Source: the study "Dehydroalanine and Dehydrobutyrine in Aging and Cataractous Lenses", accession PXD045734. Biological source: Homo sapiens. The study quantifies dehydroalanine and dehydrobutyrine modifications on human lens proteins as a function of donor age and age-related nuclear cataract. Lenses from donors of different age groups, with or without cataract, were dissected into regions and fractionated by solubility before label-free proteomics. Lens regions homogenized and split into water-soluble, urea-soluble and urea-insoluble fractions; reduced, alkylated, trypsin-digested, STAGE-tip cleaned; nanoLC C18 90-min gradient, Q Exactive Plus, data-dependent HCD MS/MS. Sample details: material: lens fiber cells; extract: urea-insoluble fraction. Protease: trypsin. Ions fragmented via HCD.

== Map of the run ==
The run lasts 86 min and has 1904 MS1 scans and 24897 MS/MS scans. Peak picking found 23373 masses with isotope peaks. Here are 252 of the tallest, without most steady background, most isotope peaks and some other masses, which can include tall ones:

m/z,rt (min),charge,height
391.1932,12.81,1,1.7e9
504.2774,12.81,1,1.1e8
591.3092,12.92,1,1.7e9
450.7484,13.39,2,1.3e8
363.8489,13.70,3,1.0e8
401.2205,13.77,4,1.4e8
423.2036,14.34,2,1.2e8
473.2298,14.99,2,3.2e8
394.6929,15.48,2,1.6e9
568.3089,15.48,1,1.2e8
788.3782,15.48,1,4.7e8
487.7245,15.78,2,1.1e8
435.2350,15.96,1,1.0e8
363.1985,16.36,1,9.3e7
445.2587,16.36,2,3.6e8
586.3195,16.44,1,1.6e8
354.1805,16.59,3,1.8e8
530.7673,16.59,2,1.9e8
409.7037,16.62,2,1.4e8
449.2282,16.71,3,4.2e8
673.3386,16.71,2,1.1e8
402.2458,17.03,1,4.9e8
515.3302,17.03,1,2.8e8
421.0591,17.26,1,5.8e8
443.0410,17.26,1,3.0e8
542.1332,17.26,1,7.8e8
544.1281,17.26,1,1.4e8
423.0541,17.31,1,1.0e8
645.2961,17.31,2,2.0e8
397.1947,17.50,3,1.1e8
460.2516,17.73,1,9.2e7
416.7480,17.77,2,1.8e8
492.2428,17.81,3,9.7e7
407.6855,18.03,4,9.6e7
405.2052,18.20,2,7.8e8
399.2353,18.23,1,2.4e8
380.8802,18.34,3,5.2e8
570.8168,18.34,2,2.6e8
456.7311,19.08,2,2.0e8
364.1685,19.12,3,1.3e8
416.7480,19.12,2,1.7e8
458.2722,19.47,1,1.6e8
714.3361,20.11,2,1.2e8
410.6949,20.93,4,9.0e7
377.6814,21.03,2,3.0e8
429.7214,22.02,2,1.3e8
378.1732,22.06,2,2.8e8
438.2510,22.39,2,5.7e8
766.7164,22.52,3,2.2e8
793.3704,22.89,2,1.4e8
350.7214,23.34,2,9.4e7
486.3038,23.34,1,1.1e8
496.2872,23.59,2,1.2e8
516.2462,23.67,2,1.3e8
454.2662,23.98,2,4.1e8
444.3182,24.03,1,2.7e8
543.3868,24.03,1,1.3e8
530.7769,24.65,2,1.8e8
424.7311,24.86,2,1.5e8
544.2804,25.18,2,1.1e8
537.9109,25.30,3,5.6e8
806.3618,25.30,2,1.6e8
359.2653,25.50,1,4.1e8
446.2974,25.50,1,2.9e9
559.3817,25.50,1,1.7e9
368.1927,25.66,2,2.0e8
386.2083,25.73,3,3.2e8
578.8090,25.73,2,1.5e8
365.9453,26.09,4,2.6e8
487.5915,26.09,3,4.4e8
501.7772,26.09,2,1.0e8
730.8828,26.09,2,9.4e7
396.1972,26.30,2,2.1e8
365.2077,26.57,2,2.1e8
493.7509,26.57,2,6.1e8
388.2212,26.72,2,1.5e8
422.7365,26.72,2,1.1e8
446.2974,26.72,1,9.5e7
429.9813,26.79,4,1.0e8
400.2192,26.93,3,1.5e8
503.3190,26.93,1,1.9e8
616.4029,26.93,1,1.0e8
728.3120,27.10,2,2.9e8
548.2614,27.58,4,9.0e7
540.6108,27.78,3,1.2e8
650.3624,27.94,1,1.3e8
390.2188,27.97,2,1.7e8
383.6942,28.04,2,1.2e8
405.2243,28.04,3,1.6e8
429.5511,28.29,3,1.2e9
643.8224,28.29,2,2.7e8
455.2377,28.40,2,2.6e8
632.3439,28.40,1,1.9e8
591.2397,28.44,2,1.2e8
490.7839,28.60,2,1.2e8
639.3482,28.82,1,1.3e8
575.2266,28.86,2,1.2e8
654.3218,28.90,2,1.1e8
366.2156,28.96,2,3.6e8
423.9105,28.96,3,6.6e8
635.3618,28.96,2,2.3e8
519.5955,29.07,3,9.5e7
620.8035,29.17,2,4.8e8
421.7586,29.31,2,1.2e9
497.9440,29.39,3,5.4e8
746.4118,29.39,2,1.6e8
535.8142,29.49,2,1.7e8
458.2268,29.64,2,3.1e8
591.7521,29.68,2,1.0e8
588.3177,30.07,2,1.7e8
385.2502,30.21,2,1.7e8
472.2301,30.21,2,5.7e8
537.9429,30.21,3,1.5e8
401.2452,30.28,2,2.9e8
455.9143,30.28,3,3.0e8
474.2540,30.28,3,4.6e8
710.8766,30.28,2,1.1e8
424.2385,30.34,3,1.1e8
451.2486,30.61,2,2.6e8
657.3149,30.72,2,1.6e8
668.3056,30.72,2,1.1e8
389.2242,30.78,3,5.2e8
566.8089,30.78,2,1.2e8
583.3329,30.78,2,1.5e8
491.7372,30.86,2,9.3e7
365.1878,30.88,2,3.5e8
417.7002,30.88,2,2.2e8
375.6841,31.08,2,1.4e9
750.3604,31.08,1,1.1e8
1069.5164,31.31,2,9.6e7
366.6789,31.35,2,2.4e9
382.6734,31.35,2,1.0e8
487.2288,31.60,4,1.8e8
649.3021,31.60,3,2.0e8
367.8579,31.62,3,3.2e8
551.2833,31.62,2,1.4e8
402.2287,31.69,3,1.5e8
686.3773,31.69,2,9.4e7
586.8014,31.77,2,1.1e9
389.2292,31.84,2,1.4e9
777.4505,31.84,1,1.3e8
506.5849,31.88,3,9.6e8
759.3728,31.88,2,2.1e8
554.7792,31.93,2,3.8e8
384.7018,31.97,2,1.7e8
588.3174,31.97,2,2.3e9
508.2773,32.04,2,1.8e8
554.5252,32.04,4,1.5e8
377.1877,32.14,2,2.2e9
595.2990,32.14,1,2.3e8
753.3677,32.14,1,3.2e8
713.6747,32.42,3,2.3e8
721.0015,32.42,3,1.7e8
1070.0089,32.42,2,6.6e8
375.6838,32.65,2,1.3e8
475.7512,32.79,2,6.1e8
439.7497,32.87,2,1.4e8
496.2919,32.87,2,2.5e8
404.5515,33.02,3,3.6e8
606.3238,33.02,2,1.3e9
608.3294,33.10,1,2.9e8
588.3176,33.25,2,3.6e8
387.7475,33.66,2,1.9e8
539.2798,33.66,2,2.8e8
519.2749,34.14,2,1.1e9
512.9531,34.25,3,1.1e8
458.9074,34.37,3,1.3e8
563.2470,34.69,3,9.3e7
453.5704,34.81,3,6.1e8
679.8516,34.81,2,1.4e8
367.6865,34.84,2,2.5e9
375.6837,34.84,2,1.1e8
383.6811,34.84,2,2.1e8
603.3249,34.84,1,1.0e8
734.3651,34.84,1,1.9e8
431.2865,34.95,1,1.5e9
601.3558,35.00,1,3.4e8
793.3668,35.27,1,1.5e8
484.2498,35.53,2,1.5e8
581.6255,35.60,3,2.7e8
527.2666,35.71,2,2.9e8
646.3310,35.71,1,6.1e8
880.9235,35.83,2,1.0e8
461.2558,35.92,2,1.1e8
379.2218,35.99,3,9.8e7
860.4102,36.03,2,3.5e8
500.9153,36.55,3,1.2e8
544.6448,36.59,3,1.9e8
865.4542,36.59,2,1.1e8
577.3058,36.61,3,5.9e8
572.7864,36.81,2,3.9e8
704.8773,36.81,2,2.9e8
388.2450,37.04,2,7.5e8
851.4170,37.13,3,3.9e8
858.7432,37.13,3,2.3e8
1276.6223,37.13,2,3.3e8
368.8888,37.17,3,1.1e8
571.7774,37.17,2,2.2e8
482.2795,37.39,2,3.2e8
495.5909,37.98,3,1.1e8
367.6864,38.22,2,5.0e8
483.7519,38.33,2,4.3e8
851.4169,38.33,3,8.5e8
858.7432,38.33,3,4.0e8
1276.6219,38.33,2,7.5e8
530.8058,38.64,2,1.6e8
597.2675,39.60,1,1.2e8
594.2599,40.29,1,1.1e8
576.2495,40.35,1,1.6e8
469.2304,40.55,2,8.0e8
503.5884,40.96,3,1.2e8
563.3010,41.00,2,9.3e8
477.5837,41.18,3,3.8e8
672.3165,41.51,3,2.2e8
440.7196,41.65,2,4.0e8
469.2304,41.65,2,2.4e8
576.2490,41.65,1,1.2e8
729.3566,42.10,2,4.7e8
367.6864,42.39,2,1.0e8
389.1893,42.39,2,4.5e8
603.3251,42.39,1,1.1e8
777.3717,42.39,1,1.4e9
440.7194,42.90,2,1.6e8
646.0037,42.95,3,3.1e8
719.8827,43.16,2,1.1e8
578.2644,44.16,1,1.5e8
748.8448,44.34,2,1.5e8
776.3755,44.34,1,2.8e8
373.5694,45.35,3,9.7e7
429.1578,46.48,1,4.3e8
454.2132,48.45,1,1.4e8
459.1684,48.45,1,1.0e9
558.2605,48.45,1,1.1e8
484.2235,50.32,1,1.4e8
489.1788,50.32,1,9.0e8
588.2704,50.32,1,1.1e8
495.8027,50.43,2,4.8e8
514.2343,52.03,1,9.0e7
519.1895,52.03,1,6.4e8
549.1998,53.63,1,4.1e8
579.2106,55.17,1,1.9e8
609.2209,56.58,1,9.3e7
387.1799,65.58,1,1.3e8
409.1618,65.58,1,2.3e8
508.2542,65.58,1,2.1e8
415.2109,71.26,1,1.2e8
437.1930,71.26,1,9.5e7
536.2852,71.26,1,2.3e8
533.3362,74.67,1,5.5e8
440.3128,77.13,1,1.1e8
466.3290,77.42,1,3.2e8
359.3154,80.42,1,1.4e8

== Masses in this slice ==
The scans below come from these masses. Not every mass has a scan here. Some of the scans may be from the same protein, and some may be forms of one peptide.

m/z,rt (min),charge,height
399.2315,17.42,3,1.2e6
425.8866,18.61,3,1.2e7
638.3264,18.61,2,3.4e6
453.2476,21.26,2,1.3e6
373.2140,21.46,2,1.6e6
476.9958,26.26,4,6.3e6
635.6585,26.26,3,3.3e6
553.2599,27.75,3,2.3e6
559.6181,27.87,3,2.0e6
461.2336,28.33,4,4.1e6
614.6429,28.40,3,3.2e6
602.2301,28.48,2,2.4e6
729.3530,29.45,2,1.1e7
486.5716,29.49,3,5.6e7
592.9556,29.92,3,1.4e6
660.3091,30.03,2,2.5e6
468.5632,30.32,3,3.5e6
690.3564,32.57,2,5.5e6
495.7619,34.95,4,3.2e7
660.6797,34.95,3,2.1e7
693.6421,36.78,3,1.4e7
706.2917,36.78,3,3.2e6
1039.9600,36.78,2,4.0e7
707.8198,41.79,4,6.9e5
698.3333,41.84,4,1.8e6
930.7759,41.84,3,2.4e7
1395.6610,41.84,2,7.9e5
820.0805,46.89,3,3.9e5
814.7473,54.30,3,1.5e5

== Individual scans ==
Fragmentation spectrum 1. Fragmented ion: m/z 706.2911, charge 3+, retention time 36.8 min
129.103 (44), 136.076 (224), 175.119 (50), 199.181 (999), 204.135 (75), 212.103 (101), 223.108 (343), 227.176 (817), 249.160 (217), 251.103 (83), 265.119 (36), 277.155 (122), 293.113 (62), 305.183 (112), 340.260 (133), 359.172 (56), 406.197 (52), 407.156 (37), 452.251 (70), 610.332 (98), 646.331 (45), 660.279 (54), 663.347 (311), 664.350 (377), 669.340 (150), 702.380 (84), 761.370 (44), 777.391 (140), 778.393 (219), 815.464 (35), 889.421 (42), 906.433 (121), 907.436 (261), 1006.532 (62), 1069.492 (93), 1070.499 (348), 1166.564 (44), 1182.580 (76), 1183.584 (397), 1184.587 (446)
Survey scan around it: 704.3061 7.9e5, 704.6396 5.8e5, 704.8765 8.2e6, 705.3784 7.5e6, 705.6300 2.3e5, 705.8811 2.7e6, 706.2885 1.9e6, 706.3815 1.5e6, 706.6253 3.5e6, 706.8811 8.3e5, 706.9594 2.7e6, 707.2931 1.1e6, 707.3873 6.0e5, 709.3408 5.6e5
Annotated peaks: y1 +R (175.12), y5 (669.34), b2 +SY (251.10), a2 (223.11), imm. Y (136.08)
Call: SYETTTDC[Carbamidomethyl]PNLQPYFSR with a calcium ion in place of two protons (+37.947 Da); the site is not settled - 0.25

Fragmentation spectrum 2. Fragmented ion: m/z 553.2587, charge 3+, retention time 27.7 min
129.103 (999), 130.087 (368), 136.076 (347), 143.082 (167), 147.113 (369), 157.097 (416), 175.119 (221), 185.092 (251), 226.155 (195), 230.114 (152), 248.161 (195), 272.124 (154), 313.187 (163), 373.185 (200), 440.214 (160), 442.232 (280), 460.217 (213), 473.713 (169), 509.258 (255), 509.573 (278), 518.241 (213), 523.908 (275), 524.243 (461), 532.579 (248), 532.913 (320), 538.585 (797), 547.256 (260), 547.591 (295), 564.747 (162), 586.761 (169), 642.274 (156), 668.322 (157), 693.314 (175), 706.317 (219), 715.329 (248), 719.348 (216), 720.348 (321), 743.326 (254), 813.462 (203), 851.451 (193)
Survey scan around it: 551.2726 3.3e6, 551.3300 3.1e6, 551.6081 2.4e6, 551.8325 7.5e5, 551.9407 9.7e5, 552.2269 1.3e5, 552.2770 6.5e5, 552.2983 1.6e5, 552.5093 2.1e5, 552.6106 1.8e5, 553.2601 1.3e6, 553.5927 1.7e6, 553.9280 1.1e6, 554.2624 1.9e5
Annotated peaks: y1 +K (147.11), y2 +T (248.16), y7 (851.45), b2 +SP (185.09), b3 +K (313.19), b3^2 (157.10), b4 +E (442.23), y1-H2O (129.10), y1-NH3 (130.09), prec-H2O^3 (547.26), imm. Y (136.08), prec-H2O^3 iso1 (547.59)
Call: SPKEPETPTELYTK with a calcium ion in place of two protons (+37.947 Da); the site is not settled - 0.40

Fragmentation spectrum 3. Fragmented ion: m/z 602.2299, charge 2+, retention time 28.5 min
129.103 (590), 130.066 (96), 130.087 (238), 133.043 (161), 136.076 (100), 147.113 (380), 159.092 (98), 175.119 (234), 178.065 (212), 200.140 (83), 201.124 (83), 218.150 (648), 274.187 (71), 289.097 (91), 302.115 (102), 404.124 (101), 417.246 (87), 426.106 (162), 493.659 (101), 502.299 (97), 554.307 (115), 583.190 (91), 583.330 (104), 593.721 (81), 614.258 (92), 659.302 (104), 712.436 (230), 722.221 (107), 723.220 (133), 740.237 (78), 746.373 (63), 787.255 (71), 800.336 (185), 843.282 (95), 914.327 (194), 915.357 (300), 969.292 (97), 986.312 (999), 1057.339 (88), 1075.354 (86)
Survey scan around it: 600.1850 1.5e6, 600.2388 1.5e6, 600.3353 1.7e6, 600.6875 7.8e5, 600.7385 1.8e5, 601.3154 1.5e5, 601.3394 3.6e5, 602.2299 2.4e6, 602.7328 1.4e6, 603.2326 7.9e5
Annotated peaks: y1 +K (147.11), y2 +A (218.15), y6 (614.26), y7 +W (800.34), y8 +D (915.36), b2 +C[Carbamidomethyl]Q (289.10), b3 +D (404.12), b8 (986.31), b9 +A (1057.34), y1-H2O (129.10), y1-NH3 (130.09), y2-H2O (200.14), y2-NH3 (201.12), b8-NH3 (969.29), a1 (133.04), prec-NH3^2 (593.72), int(DW) (302.12), imm. W (159.09)
Call: C[Carbamidomethyl]QDWGAMDAK plus a sodium ion in place of a proton (+21.982 Da), site not determined - 0.90

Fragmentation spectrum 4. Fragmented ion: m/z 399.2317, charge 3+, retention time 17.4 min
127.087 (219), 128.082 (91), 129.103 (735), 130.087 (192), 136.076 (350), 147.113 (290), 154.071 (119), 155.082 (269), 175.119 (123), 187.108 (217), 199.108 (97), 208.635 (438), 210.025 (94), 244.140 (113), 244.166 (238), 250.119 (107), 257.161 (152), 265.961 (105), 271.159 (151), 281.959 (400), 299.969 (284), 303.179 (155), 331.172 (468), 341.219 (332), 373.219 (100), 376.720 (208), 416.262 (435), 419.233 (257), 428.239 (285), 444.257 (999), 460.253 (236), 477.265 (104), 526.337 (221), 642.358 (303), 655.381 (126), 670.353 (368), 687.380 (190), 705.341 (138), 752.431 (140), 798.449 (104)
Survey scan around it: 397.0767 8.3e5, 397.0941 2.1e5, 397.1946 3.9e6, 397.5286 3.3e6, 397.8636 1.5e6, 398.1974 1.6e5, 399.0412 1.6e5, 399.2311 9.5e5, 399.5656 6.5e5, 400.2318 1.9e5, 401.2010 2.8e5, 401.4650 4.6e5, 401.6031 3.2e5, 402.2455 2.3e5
Annotated peaks: y1 +K (147.11), y2 +P (244.17), y3 +P (341.22), y5 +KG (526.34), y6 +E (655.38), y7 +P (752.43), y7^2 (376.72), b2 +SR (244.14), b3 +S (331.17), b4 +L (444.26), b5^2 +P (271.16), b6 +E (670.35), b7 +K (798.45), b8^2 +G (428.24), y1-H2O (129.10), y1-NH3 (130.09), b8-H2O^2 (419.23), a3 (303.18), a4 (416.26), a6 (642.36), int(GP-CO) (127.09), int(GP) (155.08)
Call: SRSLPEKGPPK - 0.99

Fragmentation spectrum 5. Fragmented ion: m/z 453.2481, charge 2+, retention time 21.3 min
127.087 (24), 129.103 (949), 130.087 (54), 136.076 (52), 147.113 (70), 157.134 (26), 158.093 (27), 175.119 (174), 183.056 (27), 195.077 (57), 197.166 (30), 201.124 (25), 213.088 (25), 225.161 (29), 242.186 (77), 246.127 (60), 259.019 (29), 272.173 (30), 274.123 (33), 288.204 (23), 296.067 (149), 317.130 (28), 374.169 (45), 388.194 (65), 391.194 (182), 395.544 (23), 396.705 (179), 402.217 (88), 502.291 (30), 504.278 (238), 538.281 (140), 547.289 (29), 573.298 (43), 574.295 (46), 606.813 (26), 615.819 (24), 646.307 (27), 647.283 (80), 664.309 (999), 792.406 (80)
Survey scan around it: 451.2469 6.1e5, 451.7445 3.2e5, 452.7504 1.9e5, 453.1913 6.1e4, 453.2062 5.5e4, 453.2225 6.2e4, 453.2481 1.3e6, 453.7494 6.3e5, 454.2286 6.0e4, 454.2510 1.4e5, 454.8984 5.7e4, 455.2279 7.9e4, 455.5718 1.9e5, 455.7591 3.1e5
Annotated peaks: y1 +R (175.12), y2 +I (288.20), y4 +TD (504.28), y5 +C[Carbamidomethyl] (664.31), b2 +KI (242.19), b3 +C[Carbamidomethyl] (402.22), y1-NH3 (158.09), y5-NH3 (647.28), b2-NH3 (225.16), int(IC[Carbamidomethyl]-CO) (246.13), int(IC[Carbamidomethyl]) (274.12)
Call: KIC[Carbamidomethyl]TDIR - 0.80; alternatively IKC[Carbamidomethyl]TDIR - 0.15
The order of two neighbouring residues is in doubt.

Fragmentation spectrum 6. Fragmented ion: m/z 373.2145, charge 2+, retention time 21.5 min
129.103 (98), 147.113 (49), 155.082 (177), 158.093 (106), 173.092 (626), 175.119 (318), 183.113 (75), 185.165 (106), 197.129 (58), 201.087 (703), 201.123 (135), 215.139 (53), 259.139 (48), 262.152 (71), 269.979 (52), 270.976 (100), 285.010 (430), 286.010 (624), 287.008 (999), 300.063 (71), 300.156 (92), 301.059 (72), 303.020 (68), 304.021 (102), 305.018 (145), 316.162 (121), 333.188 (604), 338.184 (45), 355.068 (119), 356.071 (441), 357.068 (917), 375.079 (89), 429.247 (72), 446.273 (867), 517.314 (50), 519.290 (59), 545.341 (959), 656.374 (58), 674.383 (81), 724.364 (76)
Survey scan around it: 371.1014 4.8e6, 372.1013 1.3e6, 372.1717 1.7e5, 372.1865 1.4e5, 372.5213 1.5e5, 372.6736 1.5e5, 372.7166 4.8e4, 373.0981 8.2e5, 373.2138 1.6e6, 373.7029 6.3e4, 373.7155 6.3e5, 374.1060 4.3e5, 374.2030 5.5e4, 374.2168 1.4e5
Annotated peaks: y1 +R (175.12), y3 +GT (333.19), y4 +L (446.27), y5 +V (545.34), y6 +E (674.38), b2 +AE (201.09), b3 +V (300.16), y1-NH3 (158.09), y2-NH3 (259.14), y3-NH3 (316.16), y4-NH3 (429.25), y6-H2O (656.37), a2 (173.09)
Call: AEVLGTR - 0.99

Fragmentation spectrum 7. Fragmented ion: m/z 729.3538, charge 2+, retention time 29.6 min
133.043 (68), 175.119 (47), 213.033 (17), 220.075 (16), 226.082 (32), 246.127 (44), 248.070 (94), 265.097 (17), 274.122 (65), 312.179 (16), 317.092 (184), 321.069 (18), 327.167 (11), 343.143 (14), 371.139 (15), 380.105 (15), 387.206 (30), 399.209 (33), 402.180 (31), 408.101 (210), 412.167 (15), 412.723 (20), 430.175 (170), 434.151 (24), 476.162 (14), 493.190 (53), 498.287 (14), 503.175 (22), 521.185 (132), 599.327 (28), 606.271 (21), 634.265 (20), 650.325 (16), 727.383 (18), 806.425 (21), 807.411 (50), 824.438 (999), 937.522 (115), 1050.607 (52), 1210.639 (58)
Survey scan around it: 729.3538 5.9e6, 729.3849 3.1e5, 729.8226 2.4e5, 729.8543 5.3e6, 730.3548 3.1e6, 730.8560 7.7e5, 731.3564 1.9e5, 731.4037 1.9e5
Annotated peaks: y1 +R (175.12), y2 +H (312.18), y3 +S (399.21), y5 +TV (599.33), y6 +Q (727.38), y7 +P (824.44), y7^2 (412.72), y8 +I (937.52), y9 +L (1050.61), y10 +C[Carbamidomethyl] (1210.64), b2 +SC[Carbamidomethyl] (248.07), b3 +C[Carbamidomethyl] (408.10), b4 +L (521.19), b5 +I (634.27), y7-H2O (806.43), y7-NH3 (807.41), b4-H2O (503.18), a2 (220.08), a3 (380.11), a4 (493.19), a5 (606.27), int(C[Carbamidomethyl]L-CO) (246.13), int(C[Carbamidomethyl]L) (274.12), int(C[Carbamidomethyl]C[Carbamidomethyl]) (321.07), int(PQT) (327.17), int(C[Carbamidomethyl]LI) (387.21), int(C[Carbamidomethyl]C[Carbamidomethyl]L) (434.15), int(PQTVSH) (650.33), imm. C(cam) (133.04)
Call: SC[Carbamidomethyl]C[Carbamidomethyl]LIPQTVSHR - 0.99

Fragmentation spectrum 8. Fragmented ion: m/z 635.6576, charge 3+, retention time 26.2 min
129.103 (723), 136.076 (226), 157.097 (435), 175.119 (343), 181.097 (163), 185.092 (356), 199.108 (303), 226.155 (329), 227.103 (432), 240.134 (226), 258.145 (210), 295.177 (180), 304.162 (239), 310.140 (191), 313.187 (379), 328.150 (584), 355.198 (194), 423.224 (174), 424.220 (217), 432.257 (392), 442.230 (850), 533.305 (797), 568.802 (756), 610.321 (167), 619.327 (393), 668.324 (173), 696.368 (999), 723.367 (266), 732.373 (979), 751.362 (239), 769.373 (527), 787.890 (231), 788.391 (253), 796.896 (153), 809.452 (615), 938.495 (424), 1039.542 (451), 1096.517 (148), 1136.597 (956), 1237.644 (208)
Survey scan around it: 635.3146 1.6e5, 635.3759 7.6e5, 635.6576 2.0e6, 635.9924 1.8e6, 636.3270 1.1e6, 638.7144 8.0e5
Annotated peaks: y1 +R (175.12), y2 +E (304.16), y3 +K (432.26), y4 +T (533.31), y5 +Y (696.37), y6 +L (809.45), y7 +E (938.50), y8 +T (1039.54), y9 +P (1136.60), y9^2 (568.80), y10 +T (1237.64), y10^2 (619.33), y12^2 +PE (732.37), y13^2 +E (796.90), b2 +SP (185.09), b3 +K (313.19), b3^2 (157.10), b4 +E (442.23), b6 +PE (668.32), b7 +T (769.37), b10 +PTE (1096.52), y10-H2O^2 (610.32), y12-H2O^2 (723.37), y13-H2O^2 (787.89), b3-H2O (295.18), b4-H2O (424.22), b7-H2O (751.36), int(TP-H2O) (181.10), int(TP) (199.11), int(PK) (226.16), int(EP) (227.10), int(KE-H2O) (240.13), int(KE) (258.15), int(PET-H2O) (310.14), int(PET) (328.15), int(PKE) (355.20), imm. Y (136.08), y13-H2O^2 iso1 (788.39)
Call: SPKEPETPTELYTKER - 0.99

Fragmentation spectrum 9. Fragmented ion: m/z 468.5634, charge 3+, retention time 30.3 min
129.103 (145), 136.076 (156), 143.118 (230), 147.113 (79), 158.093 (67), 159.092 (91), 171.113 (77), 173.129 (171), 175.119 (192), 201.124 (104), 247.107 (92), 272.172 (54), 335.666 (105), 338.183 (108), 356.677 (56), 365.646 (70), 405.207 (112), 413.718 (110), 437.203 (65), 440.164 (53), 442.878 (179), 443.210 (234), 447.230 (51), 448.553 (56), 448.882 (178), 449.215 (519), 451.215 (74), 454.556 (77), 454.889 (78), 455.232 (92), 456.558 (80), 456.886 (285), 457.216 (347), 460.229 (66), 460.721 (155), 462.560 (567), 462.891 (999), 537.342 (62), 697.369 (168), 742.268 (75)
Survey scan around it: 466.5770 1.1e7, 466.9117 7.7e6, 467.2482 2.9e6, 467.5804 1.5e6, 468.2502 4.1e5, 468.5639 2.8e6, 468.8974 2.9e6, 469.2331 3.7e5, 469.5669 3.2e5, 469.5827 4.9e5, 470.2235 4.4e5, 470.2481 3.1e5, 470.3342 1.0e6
Annotated peaks: y1 +R (175.12), y2 +Y (338.18), y5^2 +PQE[Cation:Ca] (365.65), b3 +QYL (405.21), y1-NH3 (158.09), prec-H2O^3 (462.56), prec-NH3^3 (462.89), imm. Y (136.08)
Call: QYLLRPQEYR with a calcium ion in place of two protons (+37.947 Da) (unlocalised) - 0.30

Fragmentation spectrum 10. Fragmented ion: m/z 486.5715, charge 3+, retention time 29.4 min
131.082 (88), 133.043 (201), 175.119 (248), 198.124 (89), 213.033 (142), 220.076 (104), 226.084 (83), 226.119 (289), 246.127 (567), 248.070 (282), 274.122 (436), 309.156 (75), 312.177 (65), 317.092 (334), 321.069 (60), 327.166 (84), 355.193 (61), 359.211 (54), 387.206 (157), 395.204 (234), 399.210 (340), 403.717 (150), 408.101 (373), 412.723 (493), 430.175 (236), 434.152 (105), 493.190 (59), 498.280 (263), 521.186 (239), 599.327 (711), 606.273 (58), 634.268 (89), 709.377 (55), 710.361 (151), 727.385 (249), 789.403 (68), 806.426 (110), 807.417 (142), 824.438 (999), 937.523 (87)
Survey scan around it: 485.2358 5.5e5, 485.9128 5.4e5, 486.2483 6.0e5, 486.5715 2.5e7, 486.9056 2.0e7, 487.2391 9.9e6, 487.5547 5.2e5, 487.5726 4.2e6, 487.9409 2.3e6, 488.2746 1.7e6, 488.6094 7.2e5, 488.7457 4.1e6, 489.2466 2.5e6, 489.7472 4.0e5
The same neutral mass as scan 7, in a different charge state and at about the same time. Recurring here: that scan's y1, y2, y3, y5, y6, y7, y7^2 and y8.
Annotated peaks: y1 +R (175.12), y2 +H (312.18), y3 +S (399.21), y4 +V (498.28), y5 +T (599.33), y6 +Q (727.39), y7 +P (824.44), y7^2 (412.72), y8 +I (937.52), b2 +SC[Carbamidomethyl] (248.07), b3 +C[Carbamidomethyl] (408.10), b4 +L (521.19), b5 +I (634.27), y6-H2O (709.38), y6-NH3 (710.36), y6-H2O^2 (355.19), y7-H2O (806.43), y7-NH3 (807.42), y7-H2O^2 (403.72), a2 (220.08), a4 (493.19), a5 (606.27), int(PQ-CO) (198.12), int(PQ) (226.12), int(C[Carbamidomethyl]L-CO) (246.13), int(C[Carbamidomethyl]L) (274.12), int(PQT-H2O) (309.16), int(C[Carbamidomethyl]C[Carbamidomethyl]) (321.07), int(PQT) (327.17), int(C[Carbamidomethyl]LI) (387.21), int(C[Carbamidomethyl]C[Carbamidomethyl]L) (434.15), imm. C(cam) (133.04)
Call: SC[Carbamidomethyl]C[Carbamidomethyl]LIPQTVSHR - 0.99

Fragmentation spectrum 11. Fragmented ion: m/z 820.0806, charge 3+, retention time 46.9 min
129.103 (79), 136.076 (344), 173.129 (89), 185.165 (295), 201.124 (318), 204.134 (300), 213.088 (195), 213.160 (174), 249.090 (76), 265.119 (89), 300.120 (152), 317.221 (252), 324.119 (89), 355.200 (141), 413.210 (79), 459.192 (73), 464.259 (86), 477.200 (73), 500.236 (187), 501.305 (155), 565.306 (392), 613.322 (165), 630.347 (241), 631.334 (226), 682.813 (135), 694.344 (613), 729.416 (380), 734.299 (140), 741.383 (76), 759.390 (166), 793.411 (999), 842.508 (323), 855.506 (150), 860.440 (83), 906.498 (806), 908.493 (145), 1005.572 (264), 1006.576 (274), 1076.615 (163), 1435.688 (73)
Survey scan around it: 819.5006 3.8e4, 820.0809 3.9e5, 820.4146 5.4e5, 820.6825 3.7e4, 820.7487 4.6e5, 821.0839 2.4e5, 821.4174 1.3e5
Annotated peaks: y2 +GK (204.13), y3 +I (317.22), y4 +M[Oxidation] (464.26), y5 +T (565.31), y6 +E (694.34), y7 +V (793.41), y8 +I (906.50), y9 +V (1005.57), y10 +A (1076.62), b2 +IS (201.12), b6 (631.33), b7 +Q (759.39), b8 +T (860.44), y1-H2O (129.10), y5-CH4SO (501.31), y6-CH4SO (630.35), y7-CH4SO (729.42), b4-H2O (413.21), b5-H2O (500.24), b6-H2O (613.32), b7-H2O (741.38), a2 (173.13), int(VI-CO) (185.17), int(VI) (213.16), int(TM[Oxidation]) (249.09), int(TY) (265.12), int(VETM[Oxidation]) (477.20), imm. Y (136.08), y9 iso1 (1006.58)
Call: ISTESIQTYEETAVIVETM[Oxidation]IGK - 0.99

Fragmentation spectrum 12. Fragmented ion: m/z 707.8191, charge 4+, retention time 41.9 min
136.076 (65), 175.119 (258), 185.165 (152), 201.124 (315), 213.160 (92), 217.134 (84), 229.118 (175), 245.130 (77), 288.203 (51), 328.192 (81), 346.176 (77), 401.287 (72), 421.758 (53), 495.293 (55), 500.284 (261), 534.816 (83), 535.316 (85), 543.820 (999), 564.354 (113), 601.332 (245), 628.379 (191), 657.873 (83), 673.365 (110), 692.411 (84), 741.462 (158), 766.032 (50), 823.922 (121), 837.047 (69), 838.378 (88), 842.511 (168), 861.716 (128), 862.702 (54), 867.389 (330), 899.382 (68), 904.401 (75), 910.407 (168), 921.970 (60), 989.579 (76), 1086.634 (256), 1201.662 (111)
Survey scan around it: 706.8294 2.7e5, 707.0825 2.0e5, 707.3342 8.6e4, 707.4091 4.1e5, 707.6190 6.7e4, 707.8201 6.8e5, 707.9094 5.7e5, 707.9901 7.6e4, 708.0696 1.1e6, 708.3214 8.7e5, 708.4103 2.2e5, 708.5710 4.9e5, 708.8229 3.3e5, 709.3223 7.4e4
Annotated peaks: y1 +R (175.12), y2 +L (288.20), y3 +L (401.29), y4 +Y (564.35), y5 +Q (692.41), y17^3 (766.03), y19^3 +GC[Carbamidomethyl] (838.38), y20^3 +S (867.39), y21^3 +E (910.41), b2 +VE (229.12), a2 (201.12), imm. Y (136.08)
Call: VESGC[Carbamidomethyl]WMLYERPNYQGQQYLLR with a calcium ion in place of two protons (+37.947 Da) (unlocalised) - 0.40

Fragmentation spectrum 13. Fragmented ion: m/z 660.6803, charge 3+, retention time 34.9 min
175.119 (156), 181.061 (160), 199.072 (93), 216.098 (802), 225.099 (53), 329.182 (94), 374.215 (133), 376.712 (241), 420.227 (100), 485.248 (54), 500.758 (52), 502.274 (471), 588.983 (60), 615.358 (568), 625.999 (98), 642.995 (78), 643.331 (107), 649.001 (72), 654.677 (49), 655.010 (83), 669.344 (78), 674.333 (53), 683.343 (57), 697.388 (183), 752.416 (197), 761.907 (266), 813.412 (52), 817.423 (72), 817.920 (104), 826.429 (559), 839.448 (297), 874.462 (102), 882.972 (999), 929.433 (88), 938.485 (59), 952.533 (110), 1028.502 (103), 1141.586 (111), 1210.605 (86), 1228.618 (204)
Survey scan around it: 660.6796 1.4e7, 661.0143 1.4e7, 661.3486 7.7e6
Annotated peaks: y1 +R (175.12), y3 +AQ (374.22), y4 +Q (502.27), y5 +L (615.36), y6 +H (752.42), y6^2 (376.71), y7 +S (839.45), y7^2 (420.23), y8 +L (952.53), y12^2 (697.39), y13^2 +E (761.91), y14^2 +E (826.43), y15^2 +L (882.97), y15^3 (588.98), b2 +SQ (216.10), b3 +L (329.18), b8 (929.43), b9 +V (1028.50), b10 +L (1141.59), b11 +S (1228.62), b12^2 +H (683.34), y4-NH3 (485.25), y14-H2O^2 (817.42), y14-NH3^2 (817.92), y15-NH3^2 (874.46), y16-NH3^2 (938.49), b2-NH3 (199.07), b11-H2O (1210.61), b12-H2O^2 (674.33), prec-H2O^3 (654.68), prec-NH3^3 (655.01), int(SH) (225.10)
Call: SQLEEGREVLSHLQAQR - 0.99

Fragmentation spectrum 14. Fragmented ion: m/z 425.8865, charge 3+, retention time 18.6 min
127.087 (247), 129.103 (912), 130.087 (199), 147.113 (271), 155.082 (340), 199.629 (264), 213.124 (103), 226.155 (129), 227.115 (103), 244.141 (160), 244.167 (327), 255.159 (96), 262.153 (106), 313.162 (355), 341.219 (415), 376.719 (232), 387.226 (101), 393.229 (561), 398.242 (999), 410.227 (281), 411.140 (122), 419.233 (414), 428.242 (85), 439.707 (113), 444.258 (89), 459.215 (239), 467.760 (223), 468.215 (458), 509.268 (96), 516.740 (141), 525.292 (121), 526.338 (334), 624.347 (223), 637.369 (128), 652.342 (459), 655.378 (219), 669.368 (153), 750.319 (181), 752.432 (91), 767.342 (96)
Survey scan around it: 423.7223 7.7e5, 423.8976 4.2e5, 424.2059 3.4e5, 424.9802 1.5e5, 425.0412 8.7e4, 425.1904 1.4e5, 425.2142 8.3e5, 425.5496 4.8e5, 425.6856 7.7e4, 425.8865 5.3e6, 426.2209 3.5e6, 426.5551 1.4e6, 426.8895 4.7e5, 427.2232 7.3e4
Against scan 4, this peptide measures about 79.96 Da heavier. Recurring here: that scan's b2, y1, y2, y3, y5, y6, y7 and y7^2. Shifted by that mass: scan 4's b3 to 411.14, b6 to 750.32.
Annotated peaks: y1 +K (147.11), y2 +P (244.17), y3 +P (341.22), y4 +G (398.24), y5 +K (526.34), y6 +E (655.38), y7 +P (752.43), y7^2 (376.72), b2 +SR (244.14), b3 +S[Phospho] (411.14), b6 +LPE (750.32), b7^2 +K (439.71), y1-H2O (129.10), y1-NH3 (130.09), y2-H2O (226.16), y5-NH3^2 (255.16), y6-H2O (637.37), b2-NH3 (227.12), b3-H3PO4 (313.16), b5-H3PO4^2 (262.15), b6-H3PO4 (652.34), b8-H3PO4^2 (419.23), b8-H2O^2 (459.22), b9-H3PO4^2 (467.76), prec-H3PO4^3 (393.23), int(GP-CO) (127.09), int(GP) (155.08)
Call: SRS[Phospho]LPEKGPPK - 0.99

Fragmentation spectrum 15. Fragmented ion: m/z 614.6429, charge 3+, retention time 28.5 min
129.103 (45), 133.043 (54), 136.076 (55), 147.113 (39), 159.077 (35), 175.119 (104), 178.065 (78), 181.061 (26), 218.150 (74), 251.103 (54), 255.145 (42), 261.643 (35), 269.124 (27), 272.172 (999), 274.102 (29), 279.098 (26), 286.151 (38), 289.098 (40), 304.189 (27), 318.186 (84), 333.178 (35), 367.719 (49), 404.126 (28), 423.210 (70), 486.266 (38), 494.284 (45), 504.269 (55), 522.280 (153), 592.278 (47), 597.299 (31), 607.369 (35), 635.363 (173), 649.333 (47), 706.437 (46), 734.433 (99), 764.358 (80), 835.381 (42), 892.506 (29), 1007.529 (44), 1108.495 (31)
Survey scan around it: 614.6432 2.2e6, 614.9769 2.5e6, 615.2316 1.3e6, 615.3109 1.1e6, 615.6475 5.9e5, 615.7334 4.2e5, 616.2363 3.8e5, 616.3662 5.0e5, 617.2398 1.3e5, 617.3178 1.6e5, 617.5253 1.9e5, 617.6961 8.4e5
Annotated peaks: y1 +R (175.12), y2 +P (272.17), y4 +VD (486.27), y5 +Y (649.33), y6 +N[Deamidated] (764.36), y10 (1108.50), b2 +ER (286.15), b3 +H (423.21), b4 +V (522.28), b4^2 (261.64), b5 +L (635.36), b5^2 (318.19), b6 +V (734.43), b6^2 (367.72), b8 +TG (892.51), b9 +D (1007.53), b9^2 (504.27), b11^2 +AN[Deamidated] (597.30), y2-NH3 (255.15), b2-NH3 (269.12), a4 (494.28), a5 (607.37), a6 (706.44), int(TG) (159.08), int(N[Deamidated]Y-CO) (251.10), int(TGD) (274.10), int(N[Deamidated]Y) (279.10), imm. Y (136.08)
Call: ERHVLVTGDAN[Deamidated]YVDPR - 0.99

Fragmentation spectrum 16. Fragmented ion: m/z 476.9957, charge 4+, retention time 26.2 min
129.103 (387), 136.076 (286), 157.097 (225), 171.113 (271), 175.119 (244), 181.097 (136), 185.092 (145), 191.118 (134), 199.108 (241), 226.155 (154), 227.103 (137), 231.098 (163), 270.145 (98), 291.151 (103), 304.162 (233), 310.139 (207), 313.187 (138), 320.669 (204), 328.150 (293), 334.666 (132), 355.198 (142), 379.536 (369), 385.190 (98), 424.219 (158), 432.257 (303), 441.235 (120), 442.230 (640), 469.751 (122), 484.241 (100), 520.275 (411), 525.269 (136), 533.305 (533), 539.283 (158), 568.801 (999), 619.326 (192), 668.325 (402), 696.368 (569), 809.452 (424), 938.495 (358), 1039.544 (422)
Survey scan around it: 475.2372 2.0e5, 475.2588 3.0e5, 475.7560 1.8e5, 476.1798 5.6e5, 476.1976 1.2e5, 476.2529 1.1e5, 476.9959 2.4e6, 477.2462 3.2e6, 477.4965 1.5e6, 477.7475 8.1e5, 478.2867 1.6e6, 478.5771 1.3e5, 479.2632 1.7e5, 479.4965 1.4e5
The same neutral mass as scan 8, at another charge and at about the same time. Recurring here: that scan's y3, y4, y5, y6, y7, y8, y9^2 and y10^2.
Annotated peaks: y1 +R (175.12), y2 +E (304.16), y3 +K (432.26), y4 +T (533.31), y5 +Y (696.37), y6 +L (809.45), y7 +E (938.50), y7^2 (469.75), y8 +T (1039.54), y8^2 (520.28), y9^2 +P (568.80), y9^3 (379.54), y10^2 +T (619.33), b2 +SP (185.09), b3 +K (313.19), b3^2 (157.10), b4 +E (442.23), b5 +P (539.28), b5^2 (270.15), b6 +E (668.33), b6^2 (334.67), b7^2 +T (385.19), b9^2 +PT (484.24), b4-H2O (424.22), int(TP-CO) (171.11), int(TP-H2O) (181.10), int(TP) (199.11), int(PK) (226.16), int(EP) (227.10), int(ET) (231.10), int(PET-H2O) (310.14), int(PET) (328.15), int(PKE) (355.20), int(PTEL) (441.24), imm. Y (136.08)
Call: SPKEPETPTELYTKER - 0.90; alternatively PSKEPETPTELYTKER - 0.05
The order of two neighbouring residues is in doubt.

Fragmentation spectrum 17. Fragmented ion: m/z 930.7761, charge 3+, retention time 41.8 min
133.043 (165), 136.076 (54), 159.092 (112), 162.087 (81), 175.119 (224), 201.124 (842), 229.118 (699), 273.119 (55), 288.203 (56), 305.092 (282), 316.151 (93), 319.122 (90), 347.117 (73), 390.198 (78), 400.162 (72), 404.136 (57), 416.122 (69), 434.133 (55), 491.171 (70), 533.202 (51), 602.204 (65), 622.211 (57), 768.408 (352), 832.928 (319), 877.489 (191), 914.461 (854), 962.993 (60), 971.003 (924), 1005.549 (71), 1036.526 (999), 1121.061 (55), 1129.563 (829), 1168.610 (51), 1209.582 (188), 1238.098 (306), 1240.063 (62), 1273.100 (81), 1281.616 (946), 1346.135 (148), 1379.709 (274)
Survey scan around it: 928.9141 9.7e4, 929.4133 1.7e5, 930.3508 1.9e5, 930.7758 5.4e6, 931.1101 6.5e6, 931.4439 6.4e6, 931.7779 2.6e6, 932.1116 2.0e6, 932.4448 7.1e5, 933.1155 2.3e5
Annotated peaks: y1 +R (175.12), y2 +L (288.20), y7 (877.49), y8 +Q (1005.55), y9 +Y (1168.61), y11 +PN (1379.71), y12^2 +R (768.41), y13^2 +E (832.93), y14^2 +Y (914.46), y15^2 +L (971.00), y16^2 +M (1036.53), y17^2 +W (1129.56), y18^2 +C[Carbamidomethyl] (1209.58), y19^2 +G (1238.10), y20^2 +S (1281.62), y21^2 +E (1346.14), b2 +VE (229.12), b3 +S (316.15), b5 +GC[Carbamidomethyl] (533.20), y20-NH3^2 (1273.10), a2 (201.12), int(SGC[Carbamidomethyl]) (305.09), int(C[Carbamidomethyl]W-CO) (319.12), int(C[Carbamidomethyl]W) (347.12), int(GC[Carbamidomethyl]W) (404.14), int(ESGC[Carbamidomethyl]) (434.13), int(SGC[Carbamidomethyl]W) (491.17), imm. C(cam) (133.04), imm. Y (136.08), imm. W (159.09)
Call: VESGC[Carbamidomethyl]WMLYERPNYQGQQYLLR - 0.99

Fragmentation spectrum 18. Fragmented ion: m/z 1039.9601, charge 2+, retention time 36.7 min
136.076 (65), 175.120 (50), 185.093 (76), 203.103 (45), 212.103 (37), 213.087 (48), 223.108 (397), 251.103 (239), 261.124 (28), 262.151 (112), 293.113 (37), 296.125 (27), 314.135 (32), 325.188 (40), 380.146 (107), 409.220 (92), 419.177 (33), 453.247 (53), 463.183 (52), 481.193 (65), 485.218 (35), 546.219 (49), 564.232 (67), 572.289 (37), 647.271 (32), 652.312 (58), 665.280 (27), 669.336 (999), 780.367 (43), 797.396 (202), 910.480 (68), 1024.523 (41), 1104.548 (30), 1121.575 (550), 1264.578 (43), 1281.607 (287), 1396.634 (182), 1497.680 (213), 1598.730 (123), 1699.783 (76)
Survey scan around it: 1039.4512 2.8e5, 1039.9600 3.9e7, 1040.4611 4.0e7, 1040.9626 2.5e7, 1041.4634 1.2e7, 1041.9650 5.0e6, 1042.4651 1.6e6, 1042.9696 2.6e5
Annotated peaks: y1 +R (175.12), y2 +S (262.15), y3 +F (409.22), y4 +Y (572.29), y5 +P (669.34), y6 +Q (797.40), y7 +L (910.48), y8 +N (1024.52), y9 +P (1121.58), y10 +C[Carbamidomethyl] (1281.61), y11 +D (1396.63), y12 +T (1497.68), y13 +T (1598.73), y14 +T (1699.78), b2 +SY (251.10), b3 +E (380.15), b4 +T (481.19), y5-NH3 (652.31), y6-NH3 (780.37), y9-NH3 (1104.55), y10-NH3 (1264.58), b4-H2O (463.18), b5-H2O (564.23), b6-H2O (665.28), a2 (223.11), int(TT-H2O) (185.09), int(TT) (203.10), int(PN) (212.10), int(PY) (261.12), int(YE) (293.11), int(PNL) (325.19), int(TTTD) (419.18), int(PNLQ) (453.25), int(C[Carbamidomethyl]PNL) (485.22), imm. Y (136.08)
Call: SYETTTDC[Carbamidomethyl]PNLQPYFSR - 0.99

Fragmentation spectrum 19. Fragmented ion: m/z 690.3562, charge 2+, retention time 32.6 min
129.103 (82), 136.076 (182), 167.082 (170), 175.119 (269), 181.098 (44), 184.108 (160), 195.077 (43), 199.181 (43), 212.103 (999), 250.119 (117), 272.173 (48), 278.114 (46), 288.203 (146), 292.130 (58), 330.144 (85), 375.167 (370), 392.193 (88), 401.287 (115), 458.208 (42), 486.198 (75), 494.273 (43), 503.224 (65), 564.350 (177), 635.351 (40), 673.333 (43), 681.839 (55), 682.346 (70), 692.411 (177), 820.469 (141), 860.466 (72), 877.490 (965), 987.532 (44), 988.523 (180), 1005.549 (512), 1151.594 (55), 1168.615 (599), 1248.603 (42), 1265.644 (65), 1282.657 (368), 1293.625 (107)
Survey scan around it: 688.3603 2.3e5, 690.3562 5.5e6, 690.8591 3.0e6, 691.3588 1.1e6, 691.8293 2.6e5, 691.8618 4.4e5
Compared with scan 17, the neutral mass is about 1410.61 Da lighter. Shared peaks include that scan's y1, y2, y7, y8 and y9.
Annotated peaks: y1 +R (175.12), y2 +L (288.20), y3 +L (401.29), y4 +Y (564.35), y5 +Q (692.41), y6 +Q (820.47), y7 +G (877.49), y8 +Q (1005.55), y9 +Y (1168.62), y10 +N (1282.66), b2 +PN (212.10), b3 +Y (375.17), b4 +Q (503.22), y7-NH3 (860.47), y8-NH3 (988.52), y9-NH3 (1151.59), b2-NH3 (195.08), b4-NH3 (486.20), a2 (184.11), prec-NH3^2 (681.84), int(NY-CO) (250.12), int(NY) (278.11), int(YQ) (292.13), imm. Y (136.08), prec-NH3^2 iso1 (682.35)
Call: PNYQGQQYLLR - 0.99

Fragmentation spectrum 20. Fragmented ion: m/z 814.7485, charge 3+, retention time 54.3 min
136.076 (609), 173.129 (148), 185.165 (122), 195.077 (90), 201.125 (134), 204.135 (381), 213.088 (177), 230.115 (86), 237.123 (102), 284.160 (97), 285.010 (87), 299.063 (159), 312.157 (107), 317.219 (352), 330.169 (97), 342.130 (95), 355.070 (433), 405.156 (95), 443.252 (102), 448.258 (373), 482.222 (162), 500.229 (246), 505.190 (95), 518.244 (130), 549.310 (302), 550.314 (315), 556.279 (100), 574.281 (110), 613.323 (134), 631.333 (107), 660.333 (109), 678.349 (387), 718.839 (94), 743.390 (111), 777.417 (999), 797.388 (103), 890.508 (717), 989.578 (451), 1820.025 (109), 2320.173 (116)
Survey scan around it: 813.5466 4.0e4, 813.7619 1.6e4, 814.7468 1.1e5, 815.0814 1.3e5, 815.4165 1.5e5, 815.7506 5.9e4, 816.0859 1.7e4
Relative to scan 11, the neutral mass is about 16.00 Da lighter. Shared peaks include that scan's b2, b6, y2 and y3. Moved by the same mass: that scan's y4 to 448.26, y5 to 549.31, y6 to 678.35, y7 to 777.42, y8 to 890.51.
Annotated peaks: y2 +GK (204.14), y3 +I (317.22), y4 +M (448.26), y5 +T (549.31), y6 +E (678.35), y7 +V (777.42), y8 +I (890.51), y9 +V (989.58), b2 +IS (201.13), b5 +TES (518.24), b6 +I (631.33), y6-H2O (660.33), b3-H2O (284.16), b5-H2O (500.23), b6-H2O (613.32), a2 (173.13), int(QT) (230.12), int(ESI-H2O) (312.16), int(ESI) (330.17), int(IVET) (443.25), imm. Y (136.08)
Call: ISTESIQTYEETAVIVETMIGK - 0.99

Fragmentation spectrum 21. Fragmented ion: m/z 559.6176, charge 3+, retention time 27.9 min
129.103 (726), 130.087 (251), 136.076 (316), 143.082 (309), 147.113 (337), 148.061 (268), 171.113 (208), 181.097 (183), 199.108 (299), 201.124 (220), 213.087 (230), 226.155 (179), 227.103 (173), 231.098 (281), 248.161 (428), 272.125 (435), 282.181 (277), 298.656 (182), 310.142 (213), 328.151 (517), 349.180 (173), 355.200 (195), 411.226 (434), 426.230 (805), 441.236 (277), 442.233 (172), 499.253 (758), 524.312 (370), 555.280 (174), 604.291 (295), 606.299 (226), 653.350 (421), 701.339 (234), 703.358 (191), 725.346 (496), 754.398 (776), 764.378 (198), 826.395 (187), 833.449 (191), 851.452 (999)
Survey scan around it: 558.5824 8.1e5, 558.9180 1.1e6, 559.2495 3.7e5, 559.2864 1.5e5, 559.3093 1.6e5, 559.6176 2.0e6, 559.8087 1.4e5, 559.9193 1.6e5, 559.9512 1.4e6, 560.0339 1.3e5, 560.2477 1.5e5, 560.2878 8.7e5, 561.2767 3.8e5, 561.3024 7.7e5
Annotated peaks: y1 +K (147.11), y2 +T (248.16), y3 +Y (411.23), y4 +L (524.31), y5 +E (653.35), y6 +T (754.40), y7 +P (851.45), y7^2 (426.23), b4 (499.25), b5^2 +P (298.66), b6 +E (725.35), b7 +T (826.40), y1-H2O (129.10), y1-NH3 (130.09), y7-H2O (833.45), int(TP-CO) (171.11), int(TP-H2O) (181.10), int(TP) (199.11), int(ET-H2O) (213.09), int(PK) (226.16), int(EP) (227.10), int(ET) (231.10), int(PET-H2O) (310.14), int(PET) (328.15), int(PKE) (355.20), int(PTEL) (441.24), imm. Y (136.08)
Call: [Carbamidomethyl]-SPKEPETPTELYTK - 0.70

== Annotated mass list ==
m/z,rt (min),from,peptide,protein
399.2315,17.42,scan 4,SRSLPEKGPPK,BFSP1
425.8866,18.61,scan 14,SRS[Phospho]LPEKGPPK,BFSP1
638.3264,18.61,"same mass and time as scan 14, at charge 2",SRS[Phospho]LPEKGPPK,BFSP1
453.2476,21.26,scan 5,KIC[Carbamidomethyl]TDIR (uncertain),"ADSL, if the peptide is right"
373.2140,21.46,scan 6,AEVLGTR,BFSP1
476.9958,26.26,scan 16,SPKEPETPTELYTKER,BFSP1
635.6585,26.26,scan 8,SPKEPETPTELYTKER,BFSP1
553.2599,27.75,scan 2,"SPKEPETPTELYTK, carrying a calcium ion in place of two protons (+37.947 Da) at an undetermined site (only a guess)","BFSP1, if the peptide is right"
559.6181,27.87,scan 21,[Carbamidomethyl]-SPKEPETPTELYTK (uncertain),"BFSP1, if the peptide is right"
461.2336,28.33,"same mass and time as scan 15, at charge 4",ERHVLVTGDAN[Deamidated]YVDPR,BFSP1
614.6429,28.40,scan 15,ERHVLVTGDAN[Deamidated]YVDPR,BFSP1
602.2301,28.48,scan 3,C[Carbamidomethyl]QDWGAMDAK with a sodium ion in place of a proton (+21.982 Da) (unlocalised),CRYGC
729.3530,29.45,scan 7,SC[Carbamidomethyl]C[Carbamidomethyl]LIPQTVSHR,CRYGC
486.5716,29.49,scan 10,SC[Carbamidomethyl]C[Carbamidomethyl]LIPQTVSHR,CRYGC
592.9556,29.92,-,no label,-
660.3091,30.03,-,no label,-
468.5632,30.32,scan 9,QYLLRPQEYR with a calcium ion in place of two protons (+37.947 Da); the site is not settled (only a guess),"CRYGC, if the peptide is right"
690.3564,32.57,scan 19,PNYQGQQYLLR,CRYGC
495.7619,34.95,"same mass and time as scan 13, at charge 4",SQLEEGREVLSHLQAQR,BFSP1
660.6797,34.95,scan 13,SQLEEGREVLSHLQAQR,BFSP1
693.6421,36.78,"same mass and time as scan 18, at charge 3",SYETTTDC[Carbamidomethyl]PNLQPYFSR,CRYGC
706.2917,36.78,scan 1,SYETTTDC[Carbamidomethyl]PNLQPYFSR with a calcium ion in place of two protons (+37.947 Da) (unlocalised) (only a guess),"CRYGC, if the peptide is right"
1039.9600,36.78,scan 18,SYETTTDC[Carbamidomethyl]PNLQPYFSR,CRYGC
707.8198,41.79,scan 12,"VESGC[Carbamidomethyl]WMLYERPNYQGQQYLLR plus a calcium ion in place of two protons (+37.947 Da), site not determined (only a guess)","CRYGC, if the peptide is right"
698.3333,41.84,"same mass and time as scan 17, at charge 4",VESGC[Carbamidomethyl]WMLYERPNYQGQQYLLR,CRYGC
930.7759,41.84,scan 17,VESGC[Carbamidomethyl]WMLYERPNYQGQQYLLR,CRYGC
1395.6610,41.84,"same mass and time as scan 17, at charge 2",VESGC[Carbamidomethyl]WMLYERPNYQGQQYLLR,CRYGC
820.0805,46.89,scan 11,ISTESIQTYEETAVIVETM[Oxidation]IGK,BFSP1
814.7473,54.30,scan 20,ISTESIQTYEETAVIVETMIGK,BFSP1

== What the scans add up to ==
- Scans 3, 7, 10, 17, 18 and 19: 5 peptides of Gamma-crystallin C (CRYGC, P07315). These scans cover residues 16-32, 38-59, 78-89 and 154-163 of its 174 residues. Scans 1, 9 and 12 may belong here too.
- Scans 4, 6, 8, 11, 13, 14, 15, 16 and 20: 6 peptides of Filensin (BFSP1, Q12934). These scans cover residues 223-239, 454-483, 598-615 and 631-652 of its 665 residues. Scans 2 and 21 may belong here too.